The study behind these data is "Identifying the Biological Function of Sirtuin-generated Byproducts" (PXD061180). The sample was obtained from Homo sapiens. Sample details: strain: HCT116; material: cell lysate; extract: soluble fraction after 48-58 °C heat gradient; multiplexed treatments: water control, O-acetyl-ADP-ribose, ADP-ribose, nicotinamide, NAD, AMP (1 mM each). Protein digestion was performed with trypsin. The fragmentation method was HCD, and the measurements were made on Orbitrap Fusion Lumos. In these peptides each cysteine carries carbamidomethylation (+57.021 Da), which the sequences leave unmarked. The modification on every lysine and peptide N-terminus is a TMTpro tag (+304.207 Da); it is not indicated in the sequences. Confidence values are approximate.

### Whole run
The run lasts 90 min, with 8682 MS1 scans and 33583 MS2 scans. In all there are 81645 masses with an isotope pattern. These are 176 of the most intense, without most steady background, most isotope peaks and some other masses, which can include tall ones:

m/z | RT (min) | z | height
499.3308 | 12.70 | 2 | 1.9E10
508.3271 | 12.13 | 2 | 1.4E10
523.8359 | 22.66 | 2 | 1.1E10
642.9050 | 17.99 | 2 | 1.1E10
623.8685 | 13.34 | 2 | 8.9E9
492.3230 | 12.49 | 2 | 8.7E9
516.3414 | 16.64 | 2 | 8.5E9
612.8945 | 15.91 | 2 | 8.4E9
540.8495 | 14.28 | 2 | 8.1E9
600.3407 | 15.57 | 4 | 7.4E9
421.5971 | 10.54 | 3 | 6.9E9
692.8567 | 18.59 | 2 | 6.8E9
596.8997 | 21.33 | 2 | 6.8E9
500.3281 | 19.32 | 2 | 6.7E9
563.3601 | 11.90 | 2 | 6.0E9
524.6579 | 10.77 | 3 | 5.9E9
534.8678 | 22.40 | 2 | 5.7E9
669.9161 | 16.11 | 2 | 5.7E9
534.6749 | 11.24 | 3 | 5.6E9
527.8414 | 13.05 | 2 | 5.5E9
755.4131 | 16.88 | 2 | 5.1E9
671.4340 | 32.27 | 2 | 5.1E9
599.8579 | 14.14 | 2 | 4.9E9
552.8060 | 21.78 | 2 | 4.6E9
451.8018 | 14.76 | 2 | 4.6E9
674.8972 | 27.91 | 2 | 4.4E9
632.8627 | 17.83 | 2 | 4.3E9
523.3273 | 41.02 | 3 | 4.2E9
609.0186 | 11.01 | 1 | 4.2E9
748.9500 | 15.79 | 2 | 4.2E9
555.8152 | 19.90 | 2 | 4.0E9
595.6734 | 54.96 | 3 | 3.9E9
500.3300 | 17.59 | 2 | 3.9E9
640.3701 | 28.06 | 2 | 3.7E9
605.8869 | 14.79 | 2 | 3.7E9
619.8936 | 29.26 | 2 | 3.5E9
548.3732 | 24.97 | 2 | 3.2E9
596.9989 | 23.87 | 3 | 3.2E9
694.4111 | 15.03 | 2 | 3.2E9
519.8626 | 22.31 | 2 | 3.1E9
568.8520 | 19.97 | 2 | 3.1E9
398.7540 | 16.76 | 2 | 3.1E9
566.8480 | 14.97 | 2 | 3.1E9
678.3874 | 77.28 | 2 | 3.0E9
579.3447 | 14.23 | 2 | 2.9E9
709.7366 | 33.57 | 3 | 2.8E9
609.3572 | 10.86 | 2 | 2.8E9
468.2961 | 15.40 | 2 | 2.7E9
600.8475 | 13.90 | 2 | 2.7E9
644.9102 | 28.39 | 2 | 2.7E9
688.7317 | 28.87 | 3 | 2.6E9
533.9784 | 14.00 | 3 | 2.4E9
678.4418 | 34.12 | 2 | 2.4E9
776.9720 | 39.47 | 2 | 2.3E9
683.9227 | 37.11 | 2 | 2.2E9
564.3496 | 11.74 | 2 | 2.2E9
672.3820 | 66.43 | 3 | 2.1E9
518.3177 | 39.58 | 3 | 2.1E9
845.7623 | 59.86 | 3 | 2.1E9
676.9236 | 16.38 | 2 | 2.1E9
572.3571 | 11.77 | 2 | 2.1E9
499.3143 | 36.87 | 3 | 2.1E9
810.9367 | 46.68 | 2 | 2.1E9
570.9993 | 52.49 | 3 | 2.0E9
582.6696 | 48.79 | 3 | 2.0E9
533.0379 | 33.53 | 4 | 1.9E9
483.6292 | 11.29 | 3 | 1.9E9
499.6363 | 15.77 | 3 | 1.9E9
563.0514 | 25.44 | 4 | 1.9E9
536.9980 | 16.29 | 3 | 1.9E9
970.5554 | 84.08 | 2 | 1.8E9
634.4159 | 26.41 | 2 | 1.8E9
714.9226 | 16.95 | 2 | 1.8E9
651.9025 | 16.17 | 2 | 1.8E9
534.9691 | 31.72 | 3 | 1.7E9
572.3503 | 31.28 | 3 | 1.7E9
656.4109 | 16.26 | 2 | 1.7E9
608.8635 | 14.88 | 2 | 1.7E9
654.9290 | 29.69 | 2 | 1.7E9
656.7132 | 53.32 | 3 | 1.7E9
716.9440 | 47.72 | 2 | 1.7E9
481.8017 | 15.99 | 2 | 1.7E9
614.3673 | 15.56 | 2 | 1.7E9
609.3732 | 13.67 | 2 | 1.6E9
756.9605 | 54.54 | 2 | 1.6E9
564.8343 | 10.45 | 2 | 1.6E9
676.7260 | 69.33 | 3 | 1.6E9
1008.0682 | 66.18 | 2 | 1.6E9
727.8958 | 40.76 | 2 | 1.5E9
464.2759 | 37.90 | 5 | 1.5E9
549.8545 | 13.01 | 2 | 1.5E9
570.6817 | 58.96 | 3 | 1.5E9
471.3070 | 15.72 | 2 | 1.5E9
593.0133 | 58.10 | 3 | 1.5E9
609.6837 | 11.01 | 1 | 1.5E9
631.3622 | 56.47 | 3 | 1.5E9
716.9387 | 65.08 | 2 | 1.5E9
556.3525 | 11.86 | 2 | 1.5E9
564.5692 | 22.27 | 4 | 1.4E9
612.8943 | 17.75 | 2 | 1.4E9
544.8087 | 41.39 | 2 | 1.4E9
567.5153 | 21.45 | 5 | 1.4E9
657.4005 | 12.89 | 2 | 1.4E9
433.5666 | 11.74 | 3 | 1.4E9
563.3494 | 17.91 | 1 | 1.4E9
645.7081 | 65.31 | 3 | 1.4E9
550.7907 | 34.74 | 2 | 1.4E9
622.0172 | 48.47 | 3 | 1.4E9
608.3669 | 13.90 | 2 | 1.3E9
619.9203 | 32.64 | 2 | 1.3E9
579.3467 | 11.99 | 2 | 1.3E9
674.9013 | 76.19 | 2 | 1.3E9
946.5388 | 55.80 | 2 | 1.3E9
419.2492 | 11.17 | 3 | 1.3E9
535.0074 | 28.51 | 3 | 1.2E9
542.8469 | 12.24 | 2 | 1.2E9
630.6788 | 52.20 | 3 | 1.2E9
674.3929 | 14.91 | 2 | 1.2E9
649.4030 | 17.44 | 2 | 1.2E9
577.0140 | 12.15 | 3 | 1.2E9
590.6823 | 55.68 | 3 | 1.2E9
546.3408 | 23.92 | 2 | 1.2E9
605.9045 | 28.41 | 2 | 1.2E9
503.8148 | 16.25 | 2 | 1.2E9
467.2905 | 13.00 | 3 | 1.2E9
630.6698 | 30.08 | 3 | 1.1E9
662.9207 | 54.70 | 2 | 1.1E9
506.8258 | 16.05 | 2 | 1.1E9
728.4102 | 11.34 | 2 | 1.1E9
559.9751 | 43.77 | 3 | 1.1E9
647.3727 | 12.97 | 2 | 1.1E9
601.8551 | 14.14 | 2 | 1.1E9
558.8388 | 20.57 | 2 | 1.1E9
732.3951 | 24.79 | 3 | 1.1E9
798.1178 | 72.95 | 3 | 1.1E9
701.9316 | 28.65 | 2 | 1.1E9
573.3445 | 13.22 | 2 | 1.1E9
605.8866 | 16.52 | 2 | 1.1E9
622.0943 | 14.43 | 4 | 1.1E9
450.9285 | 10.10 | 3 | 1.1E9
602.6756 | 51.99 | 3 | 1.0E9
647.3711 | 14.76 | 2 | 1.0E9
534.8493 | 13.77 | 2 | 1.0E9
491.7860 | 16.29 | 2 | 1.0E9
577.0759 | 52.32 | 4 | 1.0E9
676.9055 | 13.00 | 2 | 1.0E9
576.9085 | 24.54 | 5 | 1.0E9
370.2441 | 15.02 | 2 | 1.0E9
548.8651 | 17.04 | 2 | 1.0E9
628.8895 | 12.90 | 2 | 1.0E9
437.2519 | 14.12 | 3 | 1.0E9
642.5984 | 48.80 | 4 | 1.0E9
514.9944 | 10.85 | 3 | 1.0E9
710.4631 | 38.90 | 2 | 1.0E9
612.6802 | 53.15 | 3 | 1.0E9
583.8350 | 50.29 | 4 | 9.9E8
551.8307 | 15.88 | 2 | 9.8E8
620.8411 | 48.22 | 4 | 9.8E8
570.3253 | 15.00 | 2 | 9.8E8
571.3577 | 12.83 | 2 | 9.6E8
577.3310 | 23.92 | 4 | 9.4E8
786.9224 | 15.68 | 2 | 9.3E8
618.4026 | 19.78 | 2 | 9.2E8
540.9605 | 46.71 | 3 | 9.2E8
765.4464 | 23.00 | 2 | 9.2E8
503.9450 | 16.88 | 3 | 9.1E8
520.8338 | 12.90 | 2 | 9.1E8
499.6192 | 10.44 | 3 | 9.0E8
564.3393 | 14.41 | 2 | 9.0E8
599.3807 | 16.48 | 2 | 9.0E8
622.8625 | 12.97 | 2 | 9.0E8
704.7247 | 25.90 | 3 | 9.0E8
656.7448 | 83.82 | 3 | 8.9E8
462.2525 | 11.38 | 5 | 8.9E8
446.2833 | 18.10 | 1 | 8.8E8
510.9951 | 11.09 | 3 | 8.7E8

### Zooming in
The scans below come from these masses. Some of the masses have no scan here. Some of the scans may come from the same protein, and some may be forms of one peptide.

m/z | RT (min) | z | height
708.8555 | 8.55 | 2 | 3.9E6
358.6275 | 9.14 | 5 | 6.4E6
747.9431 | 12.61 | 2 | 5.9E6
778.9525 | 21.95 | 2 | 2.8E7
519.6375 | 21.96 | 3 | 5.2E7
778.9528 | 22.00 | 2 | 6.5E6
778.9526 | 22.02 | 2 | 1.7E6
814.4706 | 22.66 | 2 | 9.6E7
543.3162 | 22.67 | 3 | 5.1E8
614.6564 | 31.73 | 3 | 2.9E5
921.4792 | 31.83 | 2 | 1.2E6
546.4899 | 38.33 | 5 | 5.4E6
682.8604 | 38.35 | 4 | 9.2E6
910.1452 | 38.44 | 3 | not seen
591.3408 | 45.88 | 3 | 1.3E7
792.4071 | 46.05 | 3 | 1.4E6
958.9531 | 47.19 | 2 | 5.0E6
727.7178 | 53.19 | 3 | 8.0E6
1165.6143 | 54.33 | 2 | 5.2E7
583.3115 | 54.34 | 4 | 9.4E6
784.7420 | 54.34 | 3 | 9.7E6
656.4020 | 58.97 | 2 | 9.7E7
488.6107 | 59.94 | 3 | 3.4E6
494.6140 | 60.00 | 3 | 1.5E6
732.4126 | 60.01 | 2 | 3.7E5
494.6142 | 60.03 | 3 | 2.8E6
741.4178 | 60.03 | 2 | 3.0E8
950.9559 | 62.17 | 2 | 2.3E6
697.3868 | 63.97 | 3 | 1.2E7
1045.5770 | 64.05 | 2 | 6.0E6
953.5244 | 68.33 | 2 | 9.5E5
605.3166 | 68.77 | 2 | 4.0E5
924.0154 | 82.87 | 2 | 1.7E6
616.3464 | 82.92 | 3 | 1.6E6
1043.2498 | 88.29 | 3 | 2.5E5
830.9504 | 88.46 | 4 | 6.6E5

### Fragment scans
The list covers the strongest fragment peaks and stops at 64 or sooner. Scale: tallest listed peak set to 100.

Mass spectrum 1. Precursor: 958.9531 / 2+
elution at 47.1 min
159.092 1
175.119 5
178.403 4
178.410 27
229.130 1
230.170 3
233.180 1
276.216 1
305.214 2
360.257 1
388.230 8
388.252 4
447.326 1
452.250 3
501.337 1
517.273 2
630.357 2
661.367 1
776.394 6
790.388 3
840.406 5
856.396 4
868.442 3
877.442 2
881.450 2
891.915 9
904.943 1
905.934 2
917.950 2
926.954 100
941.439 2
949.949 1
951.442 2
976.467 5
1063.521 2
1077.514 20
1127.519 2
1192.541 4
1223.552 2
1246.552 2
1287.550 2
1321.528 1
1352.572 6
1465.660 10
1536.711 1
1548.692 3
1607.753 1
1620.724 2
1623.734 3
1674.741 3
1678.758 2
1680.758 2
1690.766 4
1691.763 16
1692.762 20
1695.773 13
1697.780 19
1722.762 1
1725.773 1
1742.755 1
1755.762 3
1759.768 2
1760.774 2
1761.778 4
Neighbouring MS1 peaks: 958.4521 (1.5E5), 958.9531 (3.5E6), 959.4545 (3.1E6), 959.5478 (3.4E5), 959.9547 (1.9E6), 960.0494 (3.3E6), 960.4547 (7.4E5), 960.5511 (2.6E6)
Possible peptides:
  M[Oxidation]LCDTWCIEAAAR 0.99
From: Very long-chain specific acyl-CoA dehydrogenase, mitochondrial (ACADVL, P49748)
Peak labels: imm. W 159.092, y1 175.119, y2-NH3 229.130, intact tag 305.214, y4 388.230, b1 452.250, b2-CH4SO 501.337, y5 517.273, y6 630.357, b3-CH4SO 661.367, b4-CH4SO 776.394, y7 790.388, b5-CH4SO 877.442, prec-CH4SO++ 926.954, b5 941.439, prec-H2O++ 949.949, y8 976.467, b6-CH4SO 1063.521, y9 1077.514, b6 1127.519, y10 1192.541, b7-CH4SO 1223.552, b7 1287.550, y11 1352.572, y12 1465.660, b10-CH4SO 1536.711, b11-CH4SO 1607.753

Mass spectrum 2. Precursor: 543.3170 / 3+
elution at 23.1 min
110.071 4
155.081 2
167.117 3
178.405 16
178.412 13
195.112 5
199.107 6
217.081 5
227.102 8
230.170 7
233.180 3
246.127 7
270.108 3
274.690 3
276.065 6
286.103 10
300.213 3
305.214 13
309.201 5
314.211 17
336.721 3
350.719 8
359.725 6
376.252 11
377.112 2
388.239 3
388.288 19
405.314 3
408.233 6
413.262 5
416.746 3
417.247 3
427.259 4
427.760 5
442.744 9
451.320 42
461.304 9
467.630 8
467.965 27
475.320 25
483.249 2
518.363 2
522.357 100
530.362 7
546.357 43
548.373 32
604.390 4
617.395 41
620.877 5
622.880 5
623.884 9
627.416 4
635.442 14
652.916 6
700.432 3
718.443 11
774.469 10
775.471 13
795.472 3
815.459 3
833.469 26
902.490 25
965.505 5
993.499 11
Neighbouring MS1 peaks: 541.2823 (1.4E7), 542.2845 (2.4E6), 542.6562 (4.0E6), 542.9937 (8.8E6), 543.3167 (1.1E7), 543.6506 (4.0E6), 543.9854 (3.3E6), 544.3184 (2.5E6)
Possible peptides:
  AVAATDCIAK 0.99
From: Alpha-2-HS-glycoprotein (AHSG, P12763, Bos taurus), a common contaminant
Peak labels: internal TD 217.081, internal DC 276.065, intact tag 305.214, b1 376.252, internal TDC 377.112, y1 451.320, b2 475.320, a3 518.363, y2 522.357, b3 546.357, b4 617.395, y3 635.442, b5-H2O 700.432, b5 718.443, y4 795.472, b6-H2O 815.459, b6 833.469, a7 965.505, b7 993.499

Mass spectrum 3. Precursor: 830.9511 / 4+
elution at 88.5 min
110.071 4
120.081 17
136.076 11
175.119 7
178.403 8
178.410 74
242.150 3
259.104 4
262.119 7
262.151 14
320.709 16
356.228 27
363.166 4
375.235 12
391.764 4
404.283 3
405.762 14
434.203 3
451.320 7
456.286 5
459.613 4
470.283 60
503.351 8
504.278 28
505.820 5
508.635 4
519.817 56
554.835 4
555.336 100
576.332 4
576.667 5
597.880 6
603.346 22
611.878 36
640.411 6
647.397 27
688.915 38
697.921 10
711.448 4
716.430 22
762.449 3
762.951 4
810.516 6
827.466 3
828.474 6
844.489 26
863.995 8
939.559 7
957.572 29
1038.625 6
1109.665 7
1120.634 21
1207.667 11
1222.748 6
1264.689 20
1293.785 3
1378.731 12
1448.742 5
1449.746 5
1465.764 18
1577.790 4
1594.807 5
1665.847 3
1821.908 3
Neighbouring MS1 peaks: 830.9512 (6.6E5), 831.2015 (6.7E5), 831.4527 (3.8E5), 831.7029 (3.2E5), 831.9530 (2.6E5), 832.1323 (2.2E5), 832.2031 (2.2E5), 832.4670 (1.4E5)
Possible peptides:
  VVHAVEVALATFNAESNGSYLQLVEISR 0.99
From: Alpha-2-HS-glycoprotein (AHSG, P12763, Bos taurus), a common contaminant
Peak labels: imm. H 110.071, imm. F 120.081, imm. Y 136.076, y1 175.119, internal LQ 242.150, internal SNG 259.104, internal FN 262.119, y2 262.151, b3++ 320.709, b4++ 356.228, internal TFN 363.166, y3 375.235, b1 404.283, b5++ 405.762, internal ATFN 434.203, b6++ 470.283, b2 503.351, y4 504.278, b7++ 519.817, b8++ 555.336, y5 603.346, b9++ 611.878, b3 640.411, b10++ 647.397, b11-H2O++ 688.915, b11++ 697.921, b4 711.448, y6 716.430, b12-H2O++ 762.449, b12-H2O++ isotope 762.951, b5 810.516, y7-NH3 827.466, b13++ 828.474, y7 844.489, b14++ 863.995, b6 939.559, y8 957.572, b7 1038.625, b8 1109.665, y9 1120.634, y10 1207.667, b9 1222.748, y11 1264.689, b10 1293.785, y12 1378.731, y13-NH3 1448.742, y13-NH3 isotope 1449.746, y13 1465.764, y14-NH3 1577.790, y14 1594.807, y15 1665.847

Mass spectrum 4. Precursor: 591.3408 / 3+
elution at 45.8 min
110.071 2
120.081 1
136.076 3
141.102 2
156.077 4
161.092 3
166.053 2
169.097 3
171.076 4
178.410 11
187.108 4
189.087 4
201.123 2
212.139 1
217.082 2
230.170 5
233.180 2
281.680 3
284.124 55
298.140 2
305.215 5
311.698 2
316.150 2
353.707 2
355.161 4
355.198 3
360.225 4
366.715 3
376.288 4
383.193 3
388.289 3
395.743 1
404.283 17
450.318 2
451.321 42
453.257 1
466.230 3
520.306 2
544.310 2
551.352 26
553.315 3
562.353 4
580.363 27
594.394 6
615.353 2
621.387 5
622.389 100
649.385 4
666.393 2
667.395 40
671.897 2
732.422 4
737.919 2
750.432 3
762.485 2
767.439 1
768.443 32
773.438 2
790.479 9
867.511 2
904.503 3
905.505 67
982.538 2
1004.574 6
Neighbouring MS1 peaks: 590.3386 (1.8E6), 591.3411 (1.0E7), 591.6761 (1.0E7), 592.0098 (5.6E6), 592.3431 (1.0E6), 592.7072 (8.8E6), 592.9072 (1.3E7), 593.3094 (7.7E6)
Possible peptides:
  VFAPADVTSEK 0.99
From: 3-hydroxyacyl-CoA dehydrogenase type-2 (HSD17B10, Q99714)
Peak labels: imm. F 120.081, internal AP-CO 141.102, internal TS-CO 161.092, internal AP 169.097, internal TS-H2O 171.076, internal TS 189.087, internal VT 201.123, internal SE 217.082, y2-H2O++ 281.680, internal PAD 284.124, internal DVT-H2O 298.140, intact tag 305.215, internal DVT 316.150, internal APAD 355.161, a1 376.288, internal PADV 383.193, b1 404.283, y1 451.321, b2 551.352, y2-H2O 562.353, y2 580.363, a3 594.394, b3 622.389, y3-H2O 649.385, y3 667.395, y4-H2O 750.432, a5 762.485, y4 768.443, b5 790.479, y5 867.511, b6 905.505, y6 982.538, b7 1004.574

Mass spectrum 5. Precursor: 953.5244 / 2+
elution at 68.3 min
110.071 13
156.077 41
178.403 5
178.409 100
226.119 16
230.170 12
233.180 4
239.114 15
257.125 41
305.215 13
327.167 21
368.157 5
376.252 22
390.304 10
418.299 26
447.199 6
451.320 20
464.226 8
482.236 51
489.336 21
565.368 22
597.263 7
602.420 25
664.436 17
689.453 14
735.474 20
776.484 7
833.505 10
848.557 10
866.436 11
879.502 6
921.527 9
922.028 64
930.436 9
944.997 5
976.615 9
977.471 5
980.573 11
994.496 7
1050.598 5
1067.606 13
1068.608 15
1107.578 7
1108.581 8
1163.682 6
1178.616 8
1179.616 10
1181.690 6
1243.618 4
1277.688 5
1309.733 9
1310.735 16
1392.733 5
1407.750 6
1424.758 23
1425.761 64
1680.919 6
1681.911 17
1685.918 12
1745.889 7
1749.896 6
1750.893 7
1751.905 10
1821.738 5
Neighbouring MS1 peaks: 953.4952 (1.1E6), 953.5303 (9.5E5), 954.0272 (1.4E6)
Possible peptides:
  LFVALQGCM[Oxidation]DK 0.90
From: Very long-chain specific acyl-CoA dehydrogenase, mitochondrial (ACADVL, P49748)
Peak labels: intact tag 305.215, a1 390.304, b1 418.299, y1 451.320, b2 565.368, b3 664.436, b4 735.474, b5 848.557, y5-CH4SO 866.436, prec-CH4SO++ 921.527, y5 930.436, b6 976.615, y6-CH4SO 994.496, y7-CH4SO 1107.578, y7-CH4SO isotope 1108.581, y8-CH4SO 1178.616, y8-CH4SO isotope 1179.616, y9-CH4SO 1277.688, y10-CH4SO 1424.758

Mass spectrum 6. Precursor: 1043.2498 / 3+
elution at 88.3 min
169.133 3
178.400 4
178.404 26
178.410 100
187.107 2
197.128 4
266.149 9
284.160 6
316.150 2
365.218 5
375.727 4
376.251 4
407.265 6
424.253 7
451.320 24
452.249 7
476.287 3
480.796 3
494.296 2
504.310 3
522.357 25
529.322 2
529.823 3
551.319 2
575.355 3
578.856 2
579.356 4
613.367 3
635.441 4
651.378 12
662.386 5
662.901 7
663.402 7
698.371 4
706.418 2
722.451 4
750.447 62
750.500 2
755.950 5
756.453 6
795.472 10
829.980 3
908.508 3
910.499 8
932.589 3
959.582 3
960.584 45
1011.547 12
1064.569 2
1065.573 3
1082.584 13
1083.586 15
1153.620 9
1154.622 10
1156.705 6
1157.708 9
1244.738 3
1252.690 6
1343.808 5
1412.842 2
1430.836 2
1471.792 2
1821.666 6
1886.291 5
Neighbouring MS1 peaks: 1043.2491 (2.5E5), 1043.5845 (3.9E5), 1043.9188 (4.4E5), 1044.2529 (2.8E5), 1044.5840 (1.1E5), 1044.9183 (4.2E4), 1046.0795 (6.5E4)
Against scan 2, the neutral mass is about 1499.80 Da heavier. Shared peaks include that scan's b1, y1, y2, y3 and y4.
Possible peptides:
  AQFVPLPVSVSVEFAVAATDCIAK 0.99
From: Alpha-2-HS-glycoprotein (AHSG, P12763, Bos taurus), a common contaminant
Peak labels: internal VP-CO 169.133, internal VS 187.107, internal VP 197.128, internal PVS-H2O 266.149, internal PVS 284.160, internal SVE 316.150, b1 376.251, internal VPLP 407.265, y1 451.320, internal PLPVS 494.296, b2 504.310, y2 522.357, y3 635.441, b3 651.378, a4 722.451, b4 750.447, y4 795.472, y5 910.499, a6 932.589, b6 960.584, y6 1011.547, y7-H2O 1064.569, y7-H2O isotope 1065.573, y7 1082.584, y7 isotope 1083.586, y8 1153.620, y8 isotope 1154.622, b8 1156.705, y9 1252.690

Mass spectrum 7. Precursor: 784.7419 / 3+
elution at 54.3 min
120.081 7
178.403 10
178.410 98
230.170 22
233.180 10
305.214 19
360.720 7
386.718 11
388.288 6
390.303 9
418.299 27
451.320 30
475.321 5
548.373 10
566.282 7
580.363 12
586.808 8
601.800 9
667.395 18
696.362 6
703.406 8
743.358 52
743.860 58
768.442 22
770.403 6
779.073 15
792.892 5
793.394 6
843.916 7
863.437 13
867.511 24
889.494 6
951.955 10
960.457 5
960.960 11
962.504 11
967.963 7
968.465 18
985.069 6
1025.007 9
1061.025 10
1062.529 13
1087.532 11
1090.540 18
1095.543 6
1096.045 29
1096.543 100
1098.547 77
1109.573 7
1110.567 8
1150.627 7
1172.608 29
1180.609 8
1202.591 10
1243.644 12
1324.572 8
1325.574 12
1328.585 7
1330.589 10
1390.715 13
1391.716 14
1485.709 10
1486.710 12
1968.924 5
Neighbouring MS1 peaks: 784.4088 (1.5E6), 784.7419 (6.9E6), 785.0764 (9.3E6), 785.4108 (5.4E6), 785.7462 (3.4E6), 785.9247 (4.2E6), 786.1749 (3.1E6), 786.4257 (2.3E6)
Against scan 4, the neutral mass is about 580.20 Da heavier. Recurring here: that scan's y1, y2, y3, y4 and y5. Moved by the same mass: that scan's b6 to 1485.709 (b11 here).
Possible peptides:
  LGNNCVFAPADVTSEK with a sodium ion in place of a proton (+21.982 Da) (unlocalised) 0.90
From: 3-hydroxyacyl-CoA dehydrogenase type-2 (HSD17B10, Q99714)
Peak labels: imm. F 120.081, intact tag 305.214, a1 390.303, b1 418.299, y1 451.320, b2 475.321, y2 580.363, y8++ 586.808, y3 667.395, b4 703.406, y4 768.442, prec-NH3+++ 779.073, b5 863.437, y5 867.511, b6 962.504, y15++ 967.963, b7 1109.573, b7 isotope 1110.567, y8 1172.608, b8 1180.609, y9 1243.644, y10 1390.715, y10 isotope 1391.716, b11 1485.709, b11 isotope 1486.710

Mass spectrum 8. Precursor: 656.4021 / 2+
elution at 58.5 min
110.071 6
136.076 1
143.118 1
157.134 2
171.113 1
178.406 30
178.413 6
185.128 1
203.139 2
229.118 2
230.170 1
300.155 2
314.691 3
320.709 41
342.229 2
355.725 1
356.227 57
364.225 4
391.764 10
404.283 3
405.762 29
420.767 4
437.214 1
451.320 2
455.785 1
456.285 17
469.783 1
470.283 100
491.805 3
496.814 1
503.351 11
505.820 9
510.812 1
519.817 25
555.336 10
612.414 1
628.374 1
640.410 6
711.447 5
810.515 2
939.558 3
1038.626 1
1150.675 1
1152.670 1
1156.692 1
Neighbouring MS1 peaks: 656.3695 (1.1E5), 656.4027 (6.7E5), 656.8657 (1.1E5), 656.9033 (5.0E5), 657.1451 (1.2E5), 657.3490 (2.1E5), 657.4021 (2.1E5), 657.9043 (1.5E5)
Relative to scan 3, the neutral mass is about 2008.99 Da lighter. Recurring here: that scan's b4, b5, b5++, b6, b6++, b7, b7++ and b8++.
Possible peptides:
  VVHAVEVALA 0.99
From: Alpha-2-HS-glycoprotein (AHSG, P12763, Bos taurus), a common contaminant
Peak labels: imm. H 110.071, internal AV-CO 143.118, internal AV 171.113, y2-H2O 185.128, y2 203.139, internal VE 229.118, internal AVE 300.155, b1 404.283, b5++ 405.762, internal HAVE 437.214, b6++ 470.283, b2 503.351, b7-H2O++ 510.812, b7++ 519.817, b8++ 555.336, a3 612.414, b3 640.410, b4 711.447, b5 810.515, b6 939.558, b7 1038.626

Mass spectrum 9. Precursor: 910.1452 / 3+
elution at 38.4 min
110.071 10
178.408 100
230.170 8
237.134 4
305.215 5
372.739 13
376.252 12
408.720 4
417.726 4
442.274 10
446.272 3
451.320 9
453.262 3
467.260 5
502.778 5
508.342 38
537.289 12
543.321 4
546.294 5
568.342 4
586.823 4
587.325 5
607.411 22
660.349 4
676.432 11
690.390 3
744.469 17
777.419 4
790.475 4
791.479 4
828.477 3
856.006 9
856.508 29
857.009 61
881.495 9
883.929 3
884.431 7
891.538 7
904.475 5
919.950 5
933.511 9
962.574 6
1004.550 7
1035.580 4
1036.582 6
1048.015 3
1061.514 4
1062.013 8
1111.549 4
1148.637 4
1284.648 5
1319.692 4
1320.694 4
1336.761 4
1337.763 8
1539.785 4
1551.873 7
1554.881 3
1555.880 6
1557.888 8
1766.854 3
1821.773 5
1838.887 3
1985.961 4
Possible peptides:
  HTFSGVASVESSSGEAFHVGK 0.99
From: Alpha-2-HS-glycoprotein (AHSG, P12763, Bos taurus), a common contaminant
Peak labels: imm. H 110.071, intact tag 305.215, y4++ 372.739, b5-H2O++ 408.720, b5++ 417.726, b1 442.274, y5++ 446.272, y1 451.320, b6++ 467.260, b7++ 502.778, y2 508.342, b8-H2O++ 537.289, b2 543.321, b8++ 546.294, b9-H2O++ 586.823, b9-H2O++ isotope 587.325, y3 607.411, b10++ 660.349, b3 690.390, y4 744.469, b4 777.419, b15++ 883.929, y5 891.538, prec-NH3+++ 904.475, b6 933.511, y6 962.574, b7 1004.550, b18++ 1061.514, b18++ isotope 1062.013, y8 1148.637, b10 1319.692, b10 isotope 1320.694, b15 1766.854

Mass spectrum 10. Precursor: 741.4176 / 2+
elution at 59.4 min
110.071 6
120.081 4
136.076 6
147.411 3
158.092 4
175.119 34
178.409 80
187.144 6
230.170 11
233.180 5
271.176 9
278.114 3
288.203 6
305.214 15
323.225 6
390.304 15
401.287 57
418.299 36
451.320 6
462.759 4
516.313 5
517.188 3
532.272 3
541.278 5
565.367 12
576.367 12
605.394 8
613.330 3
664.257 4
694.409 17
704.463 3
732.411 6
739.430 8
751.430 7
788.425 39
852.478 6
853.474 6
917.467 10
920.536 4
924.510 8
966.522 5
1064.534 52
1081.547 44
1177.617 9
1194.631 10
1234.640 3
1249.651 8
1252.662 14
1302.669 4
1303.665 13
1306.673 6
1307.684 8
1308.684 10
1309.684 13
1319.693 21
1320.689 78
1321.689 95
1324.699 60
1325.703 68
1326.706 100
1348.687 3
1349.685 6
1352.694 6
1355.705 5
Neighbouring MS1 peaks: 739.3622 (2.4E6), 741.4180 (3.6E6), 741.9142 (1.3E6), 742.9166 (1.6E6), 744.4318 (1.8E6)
Possible peptides:
  IFEGTNDILR 0.99
From: Very long-chain specific acyl-CoA dehydrogenase, mitochondrial (ACADVL, P49748)
Peak labels: imm. F 120.081, y1-NH3 158.092, y1 175.119, y2-NH3 271.176, y2 288.203, intact tag 305.214, a1 390.304, y3 401.287, b1 418.299, y4 516.313, b2 565.367, y5-NH3 613.330, b3 694.409, prec-H2O++ 732.411, b4 751.430, y7 788.425, b5 852.478, y8 917.467, b6 966.522, y9 1064.534, b7 1081.547, b8 1194.631

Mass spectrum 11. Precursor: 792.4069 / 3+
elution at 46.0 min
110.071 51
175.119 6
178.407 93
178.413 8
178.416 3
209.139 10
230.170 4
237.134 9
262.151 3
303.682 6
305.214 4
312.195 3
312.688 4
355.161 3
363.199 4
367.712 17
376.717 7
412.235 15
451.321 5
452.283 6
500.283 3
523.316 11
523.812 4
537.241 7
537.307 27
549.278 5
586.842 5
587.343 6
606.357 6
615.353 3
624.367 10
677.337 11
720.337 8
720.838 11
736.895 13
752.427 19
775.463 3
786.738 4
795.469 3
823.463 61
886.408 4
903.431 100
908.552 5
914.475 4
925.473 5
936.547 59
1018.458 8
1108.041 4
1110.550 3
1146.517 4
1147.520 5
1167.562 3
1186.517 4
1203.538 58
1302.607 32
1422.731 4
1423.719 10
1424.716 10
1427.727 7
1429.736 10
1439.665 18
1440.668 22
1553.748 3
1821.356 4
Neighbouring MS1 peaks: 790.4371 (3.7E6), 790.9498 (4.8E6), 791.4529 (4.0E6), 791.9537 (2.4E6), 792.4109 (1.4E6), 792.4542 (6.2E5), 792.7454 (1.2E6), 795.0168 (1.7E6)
Possible peptides:
  FATQAIHVGQDPEQWTSR 0.99
From: Cystathionine gamma-lyase (CTH, P32929)
Peak labels: imm. H 110.071, y1 175.119, internal HV-CO 209.139, internal HV 237.134, y2 262.151, intact tag 305.214, internal PEQ 355.161, y3 363.199, b1 452.283, b2 523.316, b7++ 537.307, y4 549.278, b8++ 586.842, b8++ isotope 587.343, b3-H2O 606.357, b9++ 615.353, b3 624.367, y5 677.337, y12++ 720.337, y12++ isotope 720.838, b11++ 736.895, b4 752.427, prec-NH3+++ 786.738, a5 795.469, b5 823.463, y7-NH3 886.408, y7 903.431, a6 908.552, b6 936.547, y8 1018.458, y9 1146.517, y9 isotope 1147.520, y10-NH3 1186.517, y10 1203.538, y11 1302.607, y12 1439.665, y12 isotope 1440.668

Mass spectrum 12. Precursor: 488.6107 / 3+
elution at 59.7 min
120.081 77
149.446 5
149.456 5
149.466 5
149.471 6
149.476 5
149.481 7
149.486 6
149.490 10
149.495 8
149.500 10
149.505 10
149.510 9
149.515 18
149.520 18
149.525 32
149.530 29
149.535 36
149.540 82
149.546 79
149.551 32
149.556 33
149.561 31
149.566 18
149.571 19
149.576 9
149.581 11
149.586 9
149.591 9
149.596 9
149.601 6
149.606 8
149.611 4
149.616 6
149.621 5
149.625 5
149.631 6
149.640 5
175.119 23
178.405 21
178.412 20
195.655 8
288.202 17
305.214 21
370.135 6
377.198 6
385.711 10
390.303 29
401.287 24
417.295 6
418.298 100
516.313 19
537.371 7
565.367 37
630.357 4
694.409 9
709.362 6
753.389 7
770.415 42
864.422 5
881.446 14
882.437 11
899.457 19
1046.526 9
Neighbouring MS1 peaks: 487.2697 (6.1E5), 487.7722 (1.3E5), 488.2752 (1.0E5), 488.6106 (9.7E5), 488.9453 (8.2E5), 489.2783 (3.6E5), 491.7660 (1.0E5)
Against scan 10, this peptide measures about 18.01 Da lighter. The peaks in common include scan 10's b1, b2, b3, y1, y2, y3 and y4. Shifted by that mass: scan 10's y7 to 770.415, y8 to 899.457, y9 to 1046.526.
Possible peptides:
  IFEGT[Dehydrated]NDILR 0.85
From: Very long-chain specific acyl-CoA dehydrogenase, mitochondrial (ACADVL, P49748)
Peak labels: imm. F 120.081, y1 175.119, y2 288.202, intact tag 305.214, internal GT[Dehydrated]ND 370.135, y7-NH3++ 377.198, y7++ 385.711, a1 390.303, y3 401.287, b1 418.298, y4 516.313, a2 537.371, b2 565.367, y5 630.357, b3 694.409, y7-NH3 753.389, y7 770.415, y8-H2O 881.446, y8-NH3 882.437, y8 899.457, y9 1046.526

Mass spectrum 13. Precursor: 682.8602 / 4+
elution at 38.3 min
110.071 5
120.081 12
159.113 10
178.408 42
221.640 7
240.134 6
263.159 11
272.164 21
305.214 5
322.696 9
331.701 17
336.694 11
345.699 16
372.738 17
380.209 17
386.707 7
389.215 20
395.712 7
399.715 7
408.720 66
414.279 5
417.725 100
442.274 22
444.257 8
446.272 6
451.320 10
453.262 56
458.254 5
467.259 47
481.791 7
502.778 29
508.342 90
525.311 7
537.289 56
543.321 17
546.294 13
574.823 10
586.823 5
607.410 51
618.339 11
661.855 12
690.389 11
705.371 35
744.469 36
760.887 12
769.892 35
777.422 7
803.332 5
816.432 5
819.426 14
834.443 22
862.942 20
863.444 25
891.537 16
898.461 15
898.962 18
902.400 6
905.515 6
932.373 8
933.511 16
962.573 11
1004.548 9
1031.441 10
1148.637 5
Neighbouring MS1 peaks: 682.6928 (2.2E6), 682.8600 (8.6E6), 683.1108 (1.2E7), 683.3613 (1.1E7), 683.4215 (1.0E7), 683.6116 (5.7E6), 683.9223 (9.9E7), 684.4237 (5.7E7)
Same neutral mass as scan 9, in a different charge state and at about the same time. Recurring here: that scan's y2, y3, y4, y4++, y5, y5++, y6 and y8.
Possible peptides:
  HTFSGVASVESSSGEAFHVGK 0.99
From: Alpha-2-HS-glycoprotein (AHSG, P12763, Bos taurus), a common contaminant
Peak labels: imm. H 110.071, imm. F 120.081, b1++ 221.640, b2-H2O++ 263.159, b2++ 272.164, intact tag 305.214, b3-H2O++ 336.694, b3++ 345.699, y4++ 372.738, b4-H2O++ 380.209, b4++ 389.215, b5-H2O++ 408.720, a1 414.279, b5++ 417.725, b1 442.274, y5++ 446.272, y1 451.320, b6-H2O++ 458.254, b6++ 467.259, y6++ 481.791, b7++ 502.778, y2 508.342, b2-H2O 525.311, b8-H2O++ 537.289, b2 543.321, b8++ 546.294, y8++ 574.823, b9-H2O++ 586.823, y3 607.410, y9++ 618.339, y10++ 661.855, b3 690.389, y11++ 705.371, y4 744.469, y12-H2O++ 760.887, y12++ 769.892, b4 777.422, b5-H2O 816.432, y13++ 819.426, b5 834.443, y14++ 862.942, y14++ isotope 863.444, y5 891.537, y15++ 898.461, y15++ isotope 898.962, a6 905.515, b6 933.511, y6 962.573, b7 1004.548, y8 1148.637

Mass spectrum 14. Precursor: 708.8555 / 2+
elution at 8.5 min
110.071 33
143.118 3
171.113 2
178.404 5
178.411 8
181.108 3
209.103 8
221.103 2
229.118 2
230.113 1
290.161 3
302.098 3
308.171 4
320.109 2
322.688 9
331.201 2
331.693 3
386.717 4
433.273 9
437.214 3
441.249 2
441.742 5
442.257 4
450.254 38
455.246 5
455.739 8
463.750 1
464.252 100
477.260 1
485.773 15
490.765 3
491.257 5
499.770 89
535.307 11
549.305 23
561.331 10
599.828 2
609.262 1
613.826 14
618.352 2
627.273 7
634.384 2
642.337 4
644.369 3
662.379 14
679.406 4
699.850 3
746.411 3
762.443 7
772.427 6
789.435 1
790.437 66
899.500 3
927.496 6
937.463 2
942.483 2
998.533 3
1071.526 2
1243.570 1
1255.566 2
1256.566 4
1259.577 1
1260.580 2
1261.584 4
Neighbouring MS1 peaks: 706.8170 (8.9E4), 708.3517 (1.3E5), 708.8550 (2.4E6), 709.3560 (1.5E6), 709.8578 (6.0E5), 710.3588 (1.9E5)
Possible peptides:
  QQTQHAVEGD 0.99
From: Alpha-2-HS-glycoprotein (AHSG, P12763, Bos taurus), a common contaminant
Peak labels: imm. H 110.071, internal AV-CO 143.118, internal AV 171.113, internal HA-CO 181.108, internal HA 209.103, internal VE 229.118, internal QT 230.113, y3-H2O 302.098, internal HAV 308.171, y3 320.109, b1 433.273, internal HAVE 437.214, b5-H2O++ 455.246, b5-NH3++ 455.739, b5++ 464.252, b6-H2O++ 490.765, b6-NH3++ 491.257, b6++ 499.770, b7++ 549.305, b2 561.331, y6-H2O 609.262, b8++ 613.826, y6 627.273, a3 634.384, b9++ 642.337, b3-H2O 644.369, b3 662.379, prec-H2O++ 699.850, a4 762.443, b4-H2O 772.427, b4 790.437, a5 899.500, b5 927.496, b6 998.533

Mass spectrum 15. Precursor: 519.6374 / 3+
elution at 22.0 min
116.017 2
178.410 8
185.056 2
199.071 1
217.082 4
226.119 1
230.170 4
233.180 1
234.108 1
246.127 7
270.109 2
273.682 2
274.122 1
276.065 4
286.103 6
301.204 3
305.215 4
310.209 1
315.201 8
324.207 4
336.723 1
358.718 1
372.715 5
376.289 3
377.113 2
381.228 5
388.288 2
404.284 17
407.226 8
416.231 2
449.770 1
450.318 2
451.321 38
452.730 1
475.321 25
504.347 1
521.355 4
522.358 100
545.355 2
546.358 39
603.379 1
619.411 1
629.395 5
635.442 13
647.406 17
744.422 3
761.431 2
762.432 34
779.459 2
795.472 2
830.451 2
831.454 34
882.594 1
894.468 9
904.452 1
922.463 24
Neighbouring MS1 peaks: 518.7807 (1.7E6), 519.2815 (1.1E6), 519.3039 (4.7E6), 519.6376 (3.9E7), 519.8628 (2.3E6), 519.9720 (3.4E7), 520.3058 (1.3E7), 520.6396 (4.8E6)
Compared with scan 2, the neutral mass is about 71.04 Da lighter. The peaks in common include scan 2's y1, y2, y3 and y4. Shifted by that mass: that scan's b2 to 404.284 (b1 here), b3 to 475.321 (b2 here), b4 to 546.358 (b3 here), b5 to 647.406 (b4 here), b6 to 762.432 (b5 here).
Possible peptides:
  VAATDCIAK 0.99
From: Alpha-2-HS-glycoprotein (AHSG, P12763, Bos taurus), a common contaminant
Peak labels: internal TD-H2O 199.071, internal TD 217.082, internal CI-CO 246.127, internal CI 274.122, internal DC 276.065, intact tag 305.215, a1 376.289, internal TDC 377.113, b1 404.284, y1 451.321, b2 475.321, y2-H2O 504.347, y2 522.358, b3 546.358, a4 619.411, b4-H2O 629.395, y3 635.442, b4 647.406, b5-H2O 744.422, b5 762.432, y4 795.472, a6 894.468, b6-H2O 904.452, b6 922.463

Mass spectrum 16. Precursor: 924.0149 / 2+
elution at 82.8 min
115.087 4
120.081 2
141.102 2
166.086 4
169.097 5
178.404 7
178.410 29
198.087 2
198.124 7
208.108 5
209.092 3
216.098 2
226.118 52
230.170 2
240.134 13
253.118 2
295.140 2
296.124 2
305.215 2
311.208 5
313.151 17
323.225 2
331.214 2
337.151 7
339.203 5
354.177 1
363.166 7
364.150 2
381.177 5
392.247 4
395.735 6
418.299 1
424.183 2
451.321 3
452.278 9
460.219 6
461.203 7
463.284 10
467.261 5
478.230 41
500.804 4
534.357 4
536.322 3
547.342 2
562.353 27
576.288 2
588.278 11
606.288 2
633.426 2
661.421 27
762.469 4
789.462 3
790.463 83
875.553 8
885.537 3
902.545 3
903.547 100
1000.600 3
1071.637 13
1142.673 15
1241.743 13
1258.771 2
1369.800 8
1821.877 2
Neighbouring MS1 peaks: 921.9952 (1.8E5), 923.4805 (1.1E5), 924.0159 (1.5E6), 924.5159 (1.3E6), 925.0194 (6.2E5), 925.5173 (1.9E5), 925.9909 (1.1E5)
Possible peptides:
  SAVVELPAAVQPQSF 0.99
From: Nucleus accumbens-associated protein 1 (NACC1, Q96RE7)
Peak labels: imm. F 120.081, internal PA-CO 141.102, y1 166.086, internal PA 169.097, internal QS-H2O 198.087, internal QP-CO 198.124, internal QS 216.098, internal QP 226.118, internal PAA 240.134, y2 253.118, internal PQS-H2O 295.140, intact tag 305.215, internal PQS 313.151, internal PAAV 339.203, internal QPQ 354.177, y3-H2O 363.166, y3-NH3 364.150, y3 381.177, b1 392.247, y4-H2O 460.219, y4-NH3 461.203, b2 463.284, internal PAAVQ 467.261, y4 478.230, a3 534.357, b3 562.353, y5-H2O 588.278, y5 606.288, a4 633.426, b4 661.421, a5 762.469, b5 790.463, a6 875.553, b6-H2O 885.537, b6 903.547, b7 1000.600, b8 1071.637, b9 1142.673, b10 1241.743, b11 1369.800

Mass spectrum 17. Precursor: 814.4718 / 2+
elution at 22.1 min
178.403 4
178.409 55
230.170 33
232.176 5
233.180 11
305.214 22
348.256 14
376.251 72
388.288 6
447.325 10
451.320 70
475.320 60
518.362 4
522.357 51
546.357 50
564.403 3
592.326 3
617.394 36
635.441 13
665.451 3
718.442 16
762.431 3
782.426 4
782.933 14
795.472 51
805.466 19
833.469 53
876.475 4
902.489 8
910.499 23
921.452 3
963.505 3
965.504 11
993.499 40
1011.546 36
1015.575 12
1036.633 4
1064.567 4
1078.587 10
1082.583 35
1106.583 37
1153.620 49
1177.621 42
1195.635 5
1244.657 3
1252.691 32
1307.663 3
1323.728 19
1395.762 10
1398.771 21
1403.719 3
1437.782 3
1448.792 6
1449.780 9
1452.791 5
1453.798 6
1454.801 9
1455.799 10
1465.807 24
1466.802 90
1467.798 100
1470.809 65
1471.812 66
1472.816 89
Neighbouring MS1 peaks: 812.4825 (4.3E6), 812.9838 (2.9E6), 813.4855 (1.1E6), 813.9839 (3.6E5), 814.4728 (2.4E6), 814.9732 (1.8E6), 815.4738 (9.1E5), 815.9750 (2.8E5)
The same neutral mass as scan 2, in a different charge state. Recurring here: that scan's b4, b5, b6, b7, y1, y2, y3 and y4.
Possible peptides:
  AVAATDCIAK 0.99
From: Alpha-2-HS-glycoprotein (AHSG, P12763, Bos taurus), a common contaminant
Peak labels: intact tag 305.214, a1 348.256, b1 376.251, a2 447.325, y1 451.320, b2 475.320, a3 518.362, y2 522.357, b3 546.357, b4 617.394, y3 635.441, b5 718.442, y4 795.472, prec-H2O++ 805.466, b6 833.469, y5 910.499, a7 965.504, b7 993.499, y6 1011.546, y7-H2O 1064.567, a8 1078.587, y7 1082.583, b8 1106.583, y8 1153.620, b9 1177.621, y9 1252.691

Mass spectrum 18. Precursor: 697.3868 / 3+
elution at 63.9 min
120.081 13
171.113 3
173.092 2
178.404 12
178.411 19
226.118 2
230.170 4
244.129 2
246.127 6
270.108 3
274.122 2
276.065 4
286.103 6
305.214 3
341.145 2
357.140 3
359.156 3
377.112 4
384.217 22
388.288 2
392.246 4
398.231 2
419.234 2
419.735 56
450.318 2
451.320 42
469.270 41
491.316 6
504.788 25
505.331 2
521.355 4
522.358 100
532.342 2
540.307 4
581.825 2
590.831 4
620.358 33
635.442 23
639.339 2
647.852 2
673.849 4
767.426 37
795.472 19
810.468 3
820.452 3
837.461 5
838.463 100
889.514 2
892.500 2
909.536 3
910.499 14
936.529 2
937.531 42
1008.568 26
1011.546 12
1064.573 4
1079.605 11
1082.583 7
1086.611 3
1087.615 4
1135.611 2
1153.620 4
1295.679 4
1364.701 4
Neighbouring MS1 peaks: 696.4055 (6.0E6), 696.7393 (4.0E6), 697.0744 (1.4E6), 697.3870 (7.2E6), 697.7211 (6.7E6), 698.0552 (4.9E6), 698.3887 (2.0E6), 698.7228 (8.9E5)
Against scan 2, this peptide measures about 462.21 Da heavier. Recurring here: scan 2's y1, y2, y3 and y4. Moved by the same mass: that scan's b1 to 838.463 (b5 here), b2 to 937.531 (b6 here), b3 to 1008.568 (b7 here), b4 to 1079.605 (b8 here), b6 to 1295.679 (b10 here).
Possible peptides:
  SVEFAVAATDCIAK 0.99
From: Alpha-2-HS-glycoprotein (AHSG, P12763, Bos taurus), a common contaminant
Peak labels: imm. F 120.081, internal AV 171.113, internal AT 173.092, internal AAT-H2O 226.118, internal AAT 244.129, internal CI-CO 246.127, internal CI 274.122, internal DC 276.065, intact tag 305.214, internal AATD 359.156, internal TDC 377.112, b1 392.246, y1 451.320, b2 491.316, y2-NH3 505.331, y2 522.358, b3 620.358, y3 635.442, b4 767.426, y4 795.472, a5 810.468, b5-H2O 820.452, b5 838.463, a6 909.536, y5 910.499, b6 937.531, b7 1008.568, y6 1011.546, y7-H2O 1064.573, b8 1079.605, y7 1082.583, y8-H2O 1135.611, y8 1153.620, b10 1295.679

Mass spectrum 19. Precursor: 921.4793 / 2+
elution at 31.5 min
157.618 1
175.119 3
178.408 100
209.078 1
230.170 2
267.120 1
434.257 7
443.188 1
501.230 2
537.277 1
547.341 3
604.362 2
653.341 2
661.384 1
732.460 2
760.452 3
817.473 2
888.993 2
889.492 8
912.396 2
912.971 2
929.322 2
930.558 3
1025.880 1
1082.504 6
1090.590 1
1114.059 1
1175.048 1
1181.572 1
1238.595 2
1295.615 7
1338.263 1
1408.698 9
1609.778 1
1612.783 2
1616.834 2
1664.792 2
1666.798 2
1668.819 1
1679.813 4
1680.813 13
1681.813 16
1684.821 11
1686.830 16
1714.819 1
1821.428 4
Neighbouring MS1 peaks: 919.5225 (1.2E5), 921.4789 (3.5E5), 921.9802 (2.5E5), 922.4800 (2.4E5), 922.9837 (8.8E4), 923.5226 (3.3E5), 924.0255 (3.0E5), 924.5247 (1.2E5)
Possible peptides:
  ELGGVGLCNTQYAR 0.99
From: Very long-chain specific acyl-CoA dehydrogenase, mitochondrial (ACADVL, P49748)
Peak labels: y1 175.119, b1 434.257, y4 537.277, b2 547.341, b3 604.362, b4 661.384, a5 732.460, b5 760.452, b6 817.473, y7 912.396, prec-NH3++ 912.971, b7 930.558, y9 1082.504, b8 1090.590, y10 1181.572, y11 1238.595, y12 1295.615, y13 1408.698

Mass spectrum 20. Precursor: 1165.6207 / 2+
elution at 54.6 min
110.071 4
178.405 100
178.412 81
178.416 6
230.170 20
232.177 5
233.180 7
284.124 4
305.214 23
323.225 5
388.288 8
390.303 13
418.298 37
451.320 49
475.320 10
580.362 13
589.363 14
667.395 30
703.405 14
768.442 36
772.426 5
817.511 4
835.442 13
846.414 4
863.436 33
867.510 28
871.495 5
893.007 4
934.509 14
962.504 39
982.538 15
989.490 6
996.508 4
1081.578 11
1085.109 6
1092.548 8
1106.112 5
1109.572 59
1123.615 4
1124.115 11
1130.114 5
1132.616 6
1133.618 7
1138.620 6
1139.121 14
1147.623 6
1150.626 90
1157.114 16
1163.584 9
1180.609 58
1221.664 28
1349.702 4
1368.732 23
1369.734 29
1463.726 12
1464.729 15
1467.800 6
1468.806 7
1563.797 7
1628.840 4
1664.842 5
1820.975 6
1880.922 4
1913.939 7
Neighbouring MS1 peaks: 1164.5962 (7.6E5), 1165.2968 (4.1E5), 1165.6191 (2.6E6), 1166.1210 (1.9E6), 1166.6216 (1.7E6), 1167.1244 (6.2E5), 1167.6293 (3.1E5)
Relative to scan 7, this peptide measures about 21.98 Da lighter. The peaks in common include that scan's b6, b7, b8, y1, y2, y3, y4 and y5. Moved by the same mass: that scan's b11 to 1463.726, y8 to 1150.626, y9 to 1221.664, y10 to 1368.732.
Possible peptides:
  LGNNCVFAPADVTSEK 0.99
From: 3-hydroxyacyl-CoA dehydrogenase type-2 (HSD17B10, Q99714)
Peak labels: internal PAD 284.124, intact tag 305.214, a1 390.303, b1 418.298, y1 451.320, b2 475.320, y2 580.362, b3 589.363, y3 667.395, b4 703.405, y4 768.442, a5 835.442, b5-NH3 846.414, b5 863.436, y5 867.510, a6 934.509, b6 962.504, y6 982.538, a7 1081.578, b7-NH3 1092.548, b7 1109.572, y8-H2O 1132.616, y8-H2O isotope 1133.618, y8 1150.626, prec-NH3++ 1157.114, b8-NH3 1163.584, b8 1180.609, y9 1221.664, y10 1368.732, y10 isotope 1369.734, b11 1463.726, b11 isotope 1464.729, y11 1467.800, y11 isotope 1468.806

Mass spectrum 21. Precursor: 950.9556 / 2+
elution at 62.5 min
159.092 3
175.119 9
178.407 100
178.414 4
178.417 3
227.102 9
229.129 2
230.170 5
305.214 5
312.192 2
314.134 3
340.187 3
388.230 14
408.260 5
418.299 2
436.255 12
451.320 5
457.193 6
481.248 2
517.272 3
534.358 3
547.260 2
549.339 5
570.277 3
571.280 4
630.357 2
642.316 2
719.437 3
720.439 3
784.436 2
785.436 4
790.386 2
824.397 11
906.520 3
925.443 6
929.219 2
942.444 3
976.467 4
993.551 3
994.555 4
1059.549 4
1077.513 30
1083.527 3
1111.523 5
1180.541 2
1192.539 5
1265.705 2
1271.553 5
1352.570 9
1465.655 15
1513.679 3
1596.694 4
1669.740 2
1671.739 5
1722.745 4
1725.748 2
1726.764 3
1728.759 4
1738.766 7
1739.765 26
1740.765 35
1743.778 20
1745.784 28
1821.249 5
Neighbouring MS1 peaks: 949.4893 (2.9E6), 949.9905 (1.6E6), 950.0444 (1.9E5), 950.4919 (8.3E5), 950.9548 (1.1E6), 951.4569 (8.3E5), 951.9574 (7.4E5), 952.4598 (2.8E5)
Relative to scan 1, the neutral mass is about 15.99 Da lighter. Shared peaks include scan 1's y5, y6, y7, y8, y9, y10, y11 and y12. Moved by the same mass: scan 1's b1 to 436.255, b5 to 925.443, b6 to 1111.523, b7 to 1271.553.
Possible peptides:
  MLCDTWCIEAAAR 0.99
From: Very long-chain specific acyl-CoA dehydrogenase, mitochondrial (ACADVL, P49748)
Peak labels: imm. W 159.092, y1 175.119, y2-NH3 229.129, intact tag 305.214, y4 388.230, a1 408.260, b1 436.255, y5 517.272, b2 549.339, y6 630.357, y7 790.386, b4 824.397, b5 925.443, prec-NH3++ 942.444, y8 976.467, y9 1077.513, a6 1083.527, b6 1111.523, y10 1192.539, b7 1271.553, y11 1352.570, y12 1465.655, b9 1513.679

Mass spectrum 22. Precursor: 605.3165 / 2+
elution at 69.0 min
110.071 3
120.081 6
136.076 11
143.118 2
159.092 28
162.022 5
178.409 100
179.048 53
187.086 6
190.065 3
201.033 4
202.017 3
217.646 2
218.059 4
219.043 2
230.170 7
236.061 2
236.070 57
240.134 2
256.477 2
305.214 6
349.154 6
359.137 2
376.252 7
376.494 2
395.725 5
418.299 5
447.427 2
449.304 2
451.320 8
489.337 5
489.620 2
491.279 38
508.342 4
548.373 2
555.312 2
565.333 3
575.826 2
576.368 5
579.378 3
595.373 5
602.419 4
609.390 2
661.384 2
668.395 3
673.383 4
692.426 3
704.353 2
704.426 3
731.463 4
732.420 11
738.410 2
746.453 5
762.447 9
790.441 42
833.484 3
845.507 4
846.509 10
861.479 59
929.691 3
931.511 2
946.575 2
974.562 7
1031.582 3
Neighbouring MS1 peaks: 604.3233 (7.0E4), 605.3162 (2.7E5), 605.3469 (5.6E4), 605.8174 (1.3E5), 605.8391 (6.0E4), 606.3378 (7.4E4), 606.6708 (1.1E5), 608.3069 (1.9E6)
Possible peptides:
  ADIWALGC 0.90
  ADLWALGC 0.05
From: AP2-associated protein kinase 1 (AAK1, Q2M2I8) (or a close relative)
Peak labels (best match): imm. W 159.092, y1 179.048, y2-H2O 218.059, y2 236.070, intact tag 305.214, y3 349.154, b1 376.252, b2 491.279, a3 576.368, a4 762.447, b4 790.441, a5 833.484, b5 861.479, b6 974.562, b7 1031.582

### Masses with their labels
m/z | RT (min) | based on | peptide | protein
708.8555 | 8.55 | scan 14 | QQTQHAVEGD | AHSG of Bos taurus, a contaminant
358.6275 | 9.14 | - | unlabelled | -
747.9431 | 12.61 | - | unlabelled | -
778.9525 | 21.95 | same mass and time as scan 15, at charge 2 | VAATDCIAK | AHSG of Bos taurus, a contaminant
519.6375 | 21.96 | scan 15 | VAATDCIAK | AHSG of Bos taurus, a contaminant
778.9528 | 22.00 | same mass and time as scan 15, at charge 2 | VAATDCIAK | AHSG of Bos taurus, a contaminant
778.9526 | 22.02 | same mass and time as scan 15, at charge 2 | VAATDCIAK | AHSG of Bos taurus, a contaminant
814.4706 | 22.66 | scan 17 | AVAATDCIAK | AHSG of Bos taurus, a contaminant
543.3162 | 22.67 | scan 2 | AVAATDCIAK | AHSG of Bos taurus, a contaminant
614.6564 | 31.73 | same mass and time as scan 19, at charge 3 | ELGGVGLCNTQYAR | ACADVL
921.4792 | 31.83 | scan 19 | ELGGVGLCNTQYAR | ACADVL
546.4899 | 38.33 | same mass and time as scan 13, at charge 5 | HTFSGVASVESSSGEAFHVGK | AHSG of Bos taurus, a contaminant
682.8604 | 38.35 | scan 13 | HTFSGVASVESSSGEAFHVGK | AHSG of Bos taurus, a contaminant
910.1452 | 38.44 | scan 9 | HTFSGVASVESSSGEAFHVGK | AHSG of Bos taurus, a contaminant
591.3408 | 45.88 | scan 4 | VFAPADVTSEK | HSD17B10
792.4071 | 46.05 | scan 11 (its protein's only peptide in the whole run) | FATQAIHVGQDPEQWTSR | CTH (rests on one peptide)
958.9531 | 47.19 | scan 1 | M[Oxidation]LCDTWCIEAAAR | ACADVL
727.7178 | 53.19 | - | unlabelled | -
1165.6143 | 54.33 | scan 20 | LGNNCVFAPADVTSEK | HSD17B10
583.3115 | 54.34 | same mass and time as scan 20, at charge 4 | LGNNCVFAPADVTSEK | HSD17B10
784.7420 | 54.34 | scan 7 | LGNNCVFAPADVTSEK with a sodium ion in place of a proton (+21.982 Da); the site is not settled | HSD17B10
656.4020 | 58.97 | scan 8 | VVHAVEVALA | AHSG of Bos taurus, a contaminant
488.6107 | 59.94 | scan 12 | IFEGT[Dehydrated]NDILR | ACADVL
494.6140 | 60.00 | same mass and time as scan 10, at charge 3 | IFEGTNDILR | ACADVL
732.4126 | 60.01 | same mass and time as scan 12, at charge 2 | IFEGT[Dehydrated]NDILR | ACADVL
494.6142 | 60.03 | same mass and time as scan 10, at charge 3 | IFEGTNDILR | ACADVL
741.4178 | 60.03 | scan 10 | IFEGTNDILR | ACADVL
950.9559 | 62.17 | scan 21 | MLCDTWCIEAAAR | ACADVL
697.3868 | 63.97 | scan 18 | SVEFAVAATDCIAK | AHSG of Bos taurus, a contaminant
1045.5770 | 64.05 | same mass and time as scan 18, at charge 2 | SVEFAVAATDCIAK | AHSG of Bos taurus, a contaminant
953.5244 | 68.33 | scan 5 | LFVALQGCM[Oxidation]DK | ACADVL
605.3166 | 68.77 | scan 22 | ADIWALGC | AAK1 (or a close relative)
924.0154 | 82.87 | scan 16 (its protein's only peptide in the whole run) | SAVVELPAAVQPQSF | NACC1 (rests on one peptide)
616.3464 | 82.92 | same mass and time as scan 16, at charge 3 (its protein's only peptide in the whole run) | SAVVELPAAVQPQSF | NACC1 (rests on one peptide)
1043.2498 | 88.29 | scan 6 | AQFVPLPVSVSVEFAVAATDCIAK | AHSG of Bos taurus, a contaminant
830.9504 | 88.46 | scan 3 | VVHAVEVALATFNAESNGSYLQLVEISR | AHSG of Bos taurus, a contaminant

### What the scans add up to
- Scans 1, 5, 10, 12, 19 and 21: 4 peptides of Very long-chain specific acyl-CoA dehydrogenase, mitochondrial (ACADVL, P49748). These scans cover residues 149-162, 460-480 and 601-613 of its 655 residues.
- Scans 2, 3, 6, 8, 9, 13, 14, 15, 17 and 18: 8 peptides of Alpha-2-HS-glycoprotein (AHSG, P12763, Bos taurus), a common contaminant. These scans cover residues 104-113, 160-211 and 313-333 of its 359 residues.
- Scans 4, 7 and 20: 2 peptides of 3-hydroxyacyl-CoA dehydrogenase type-2 (HSD17B10, Q99714). These scans cover residues 54-69 of its 261 residues.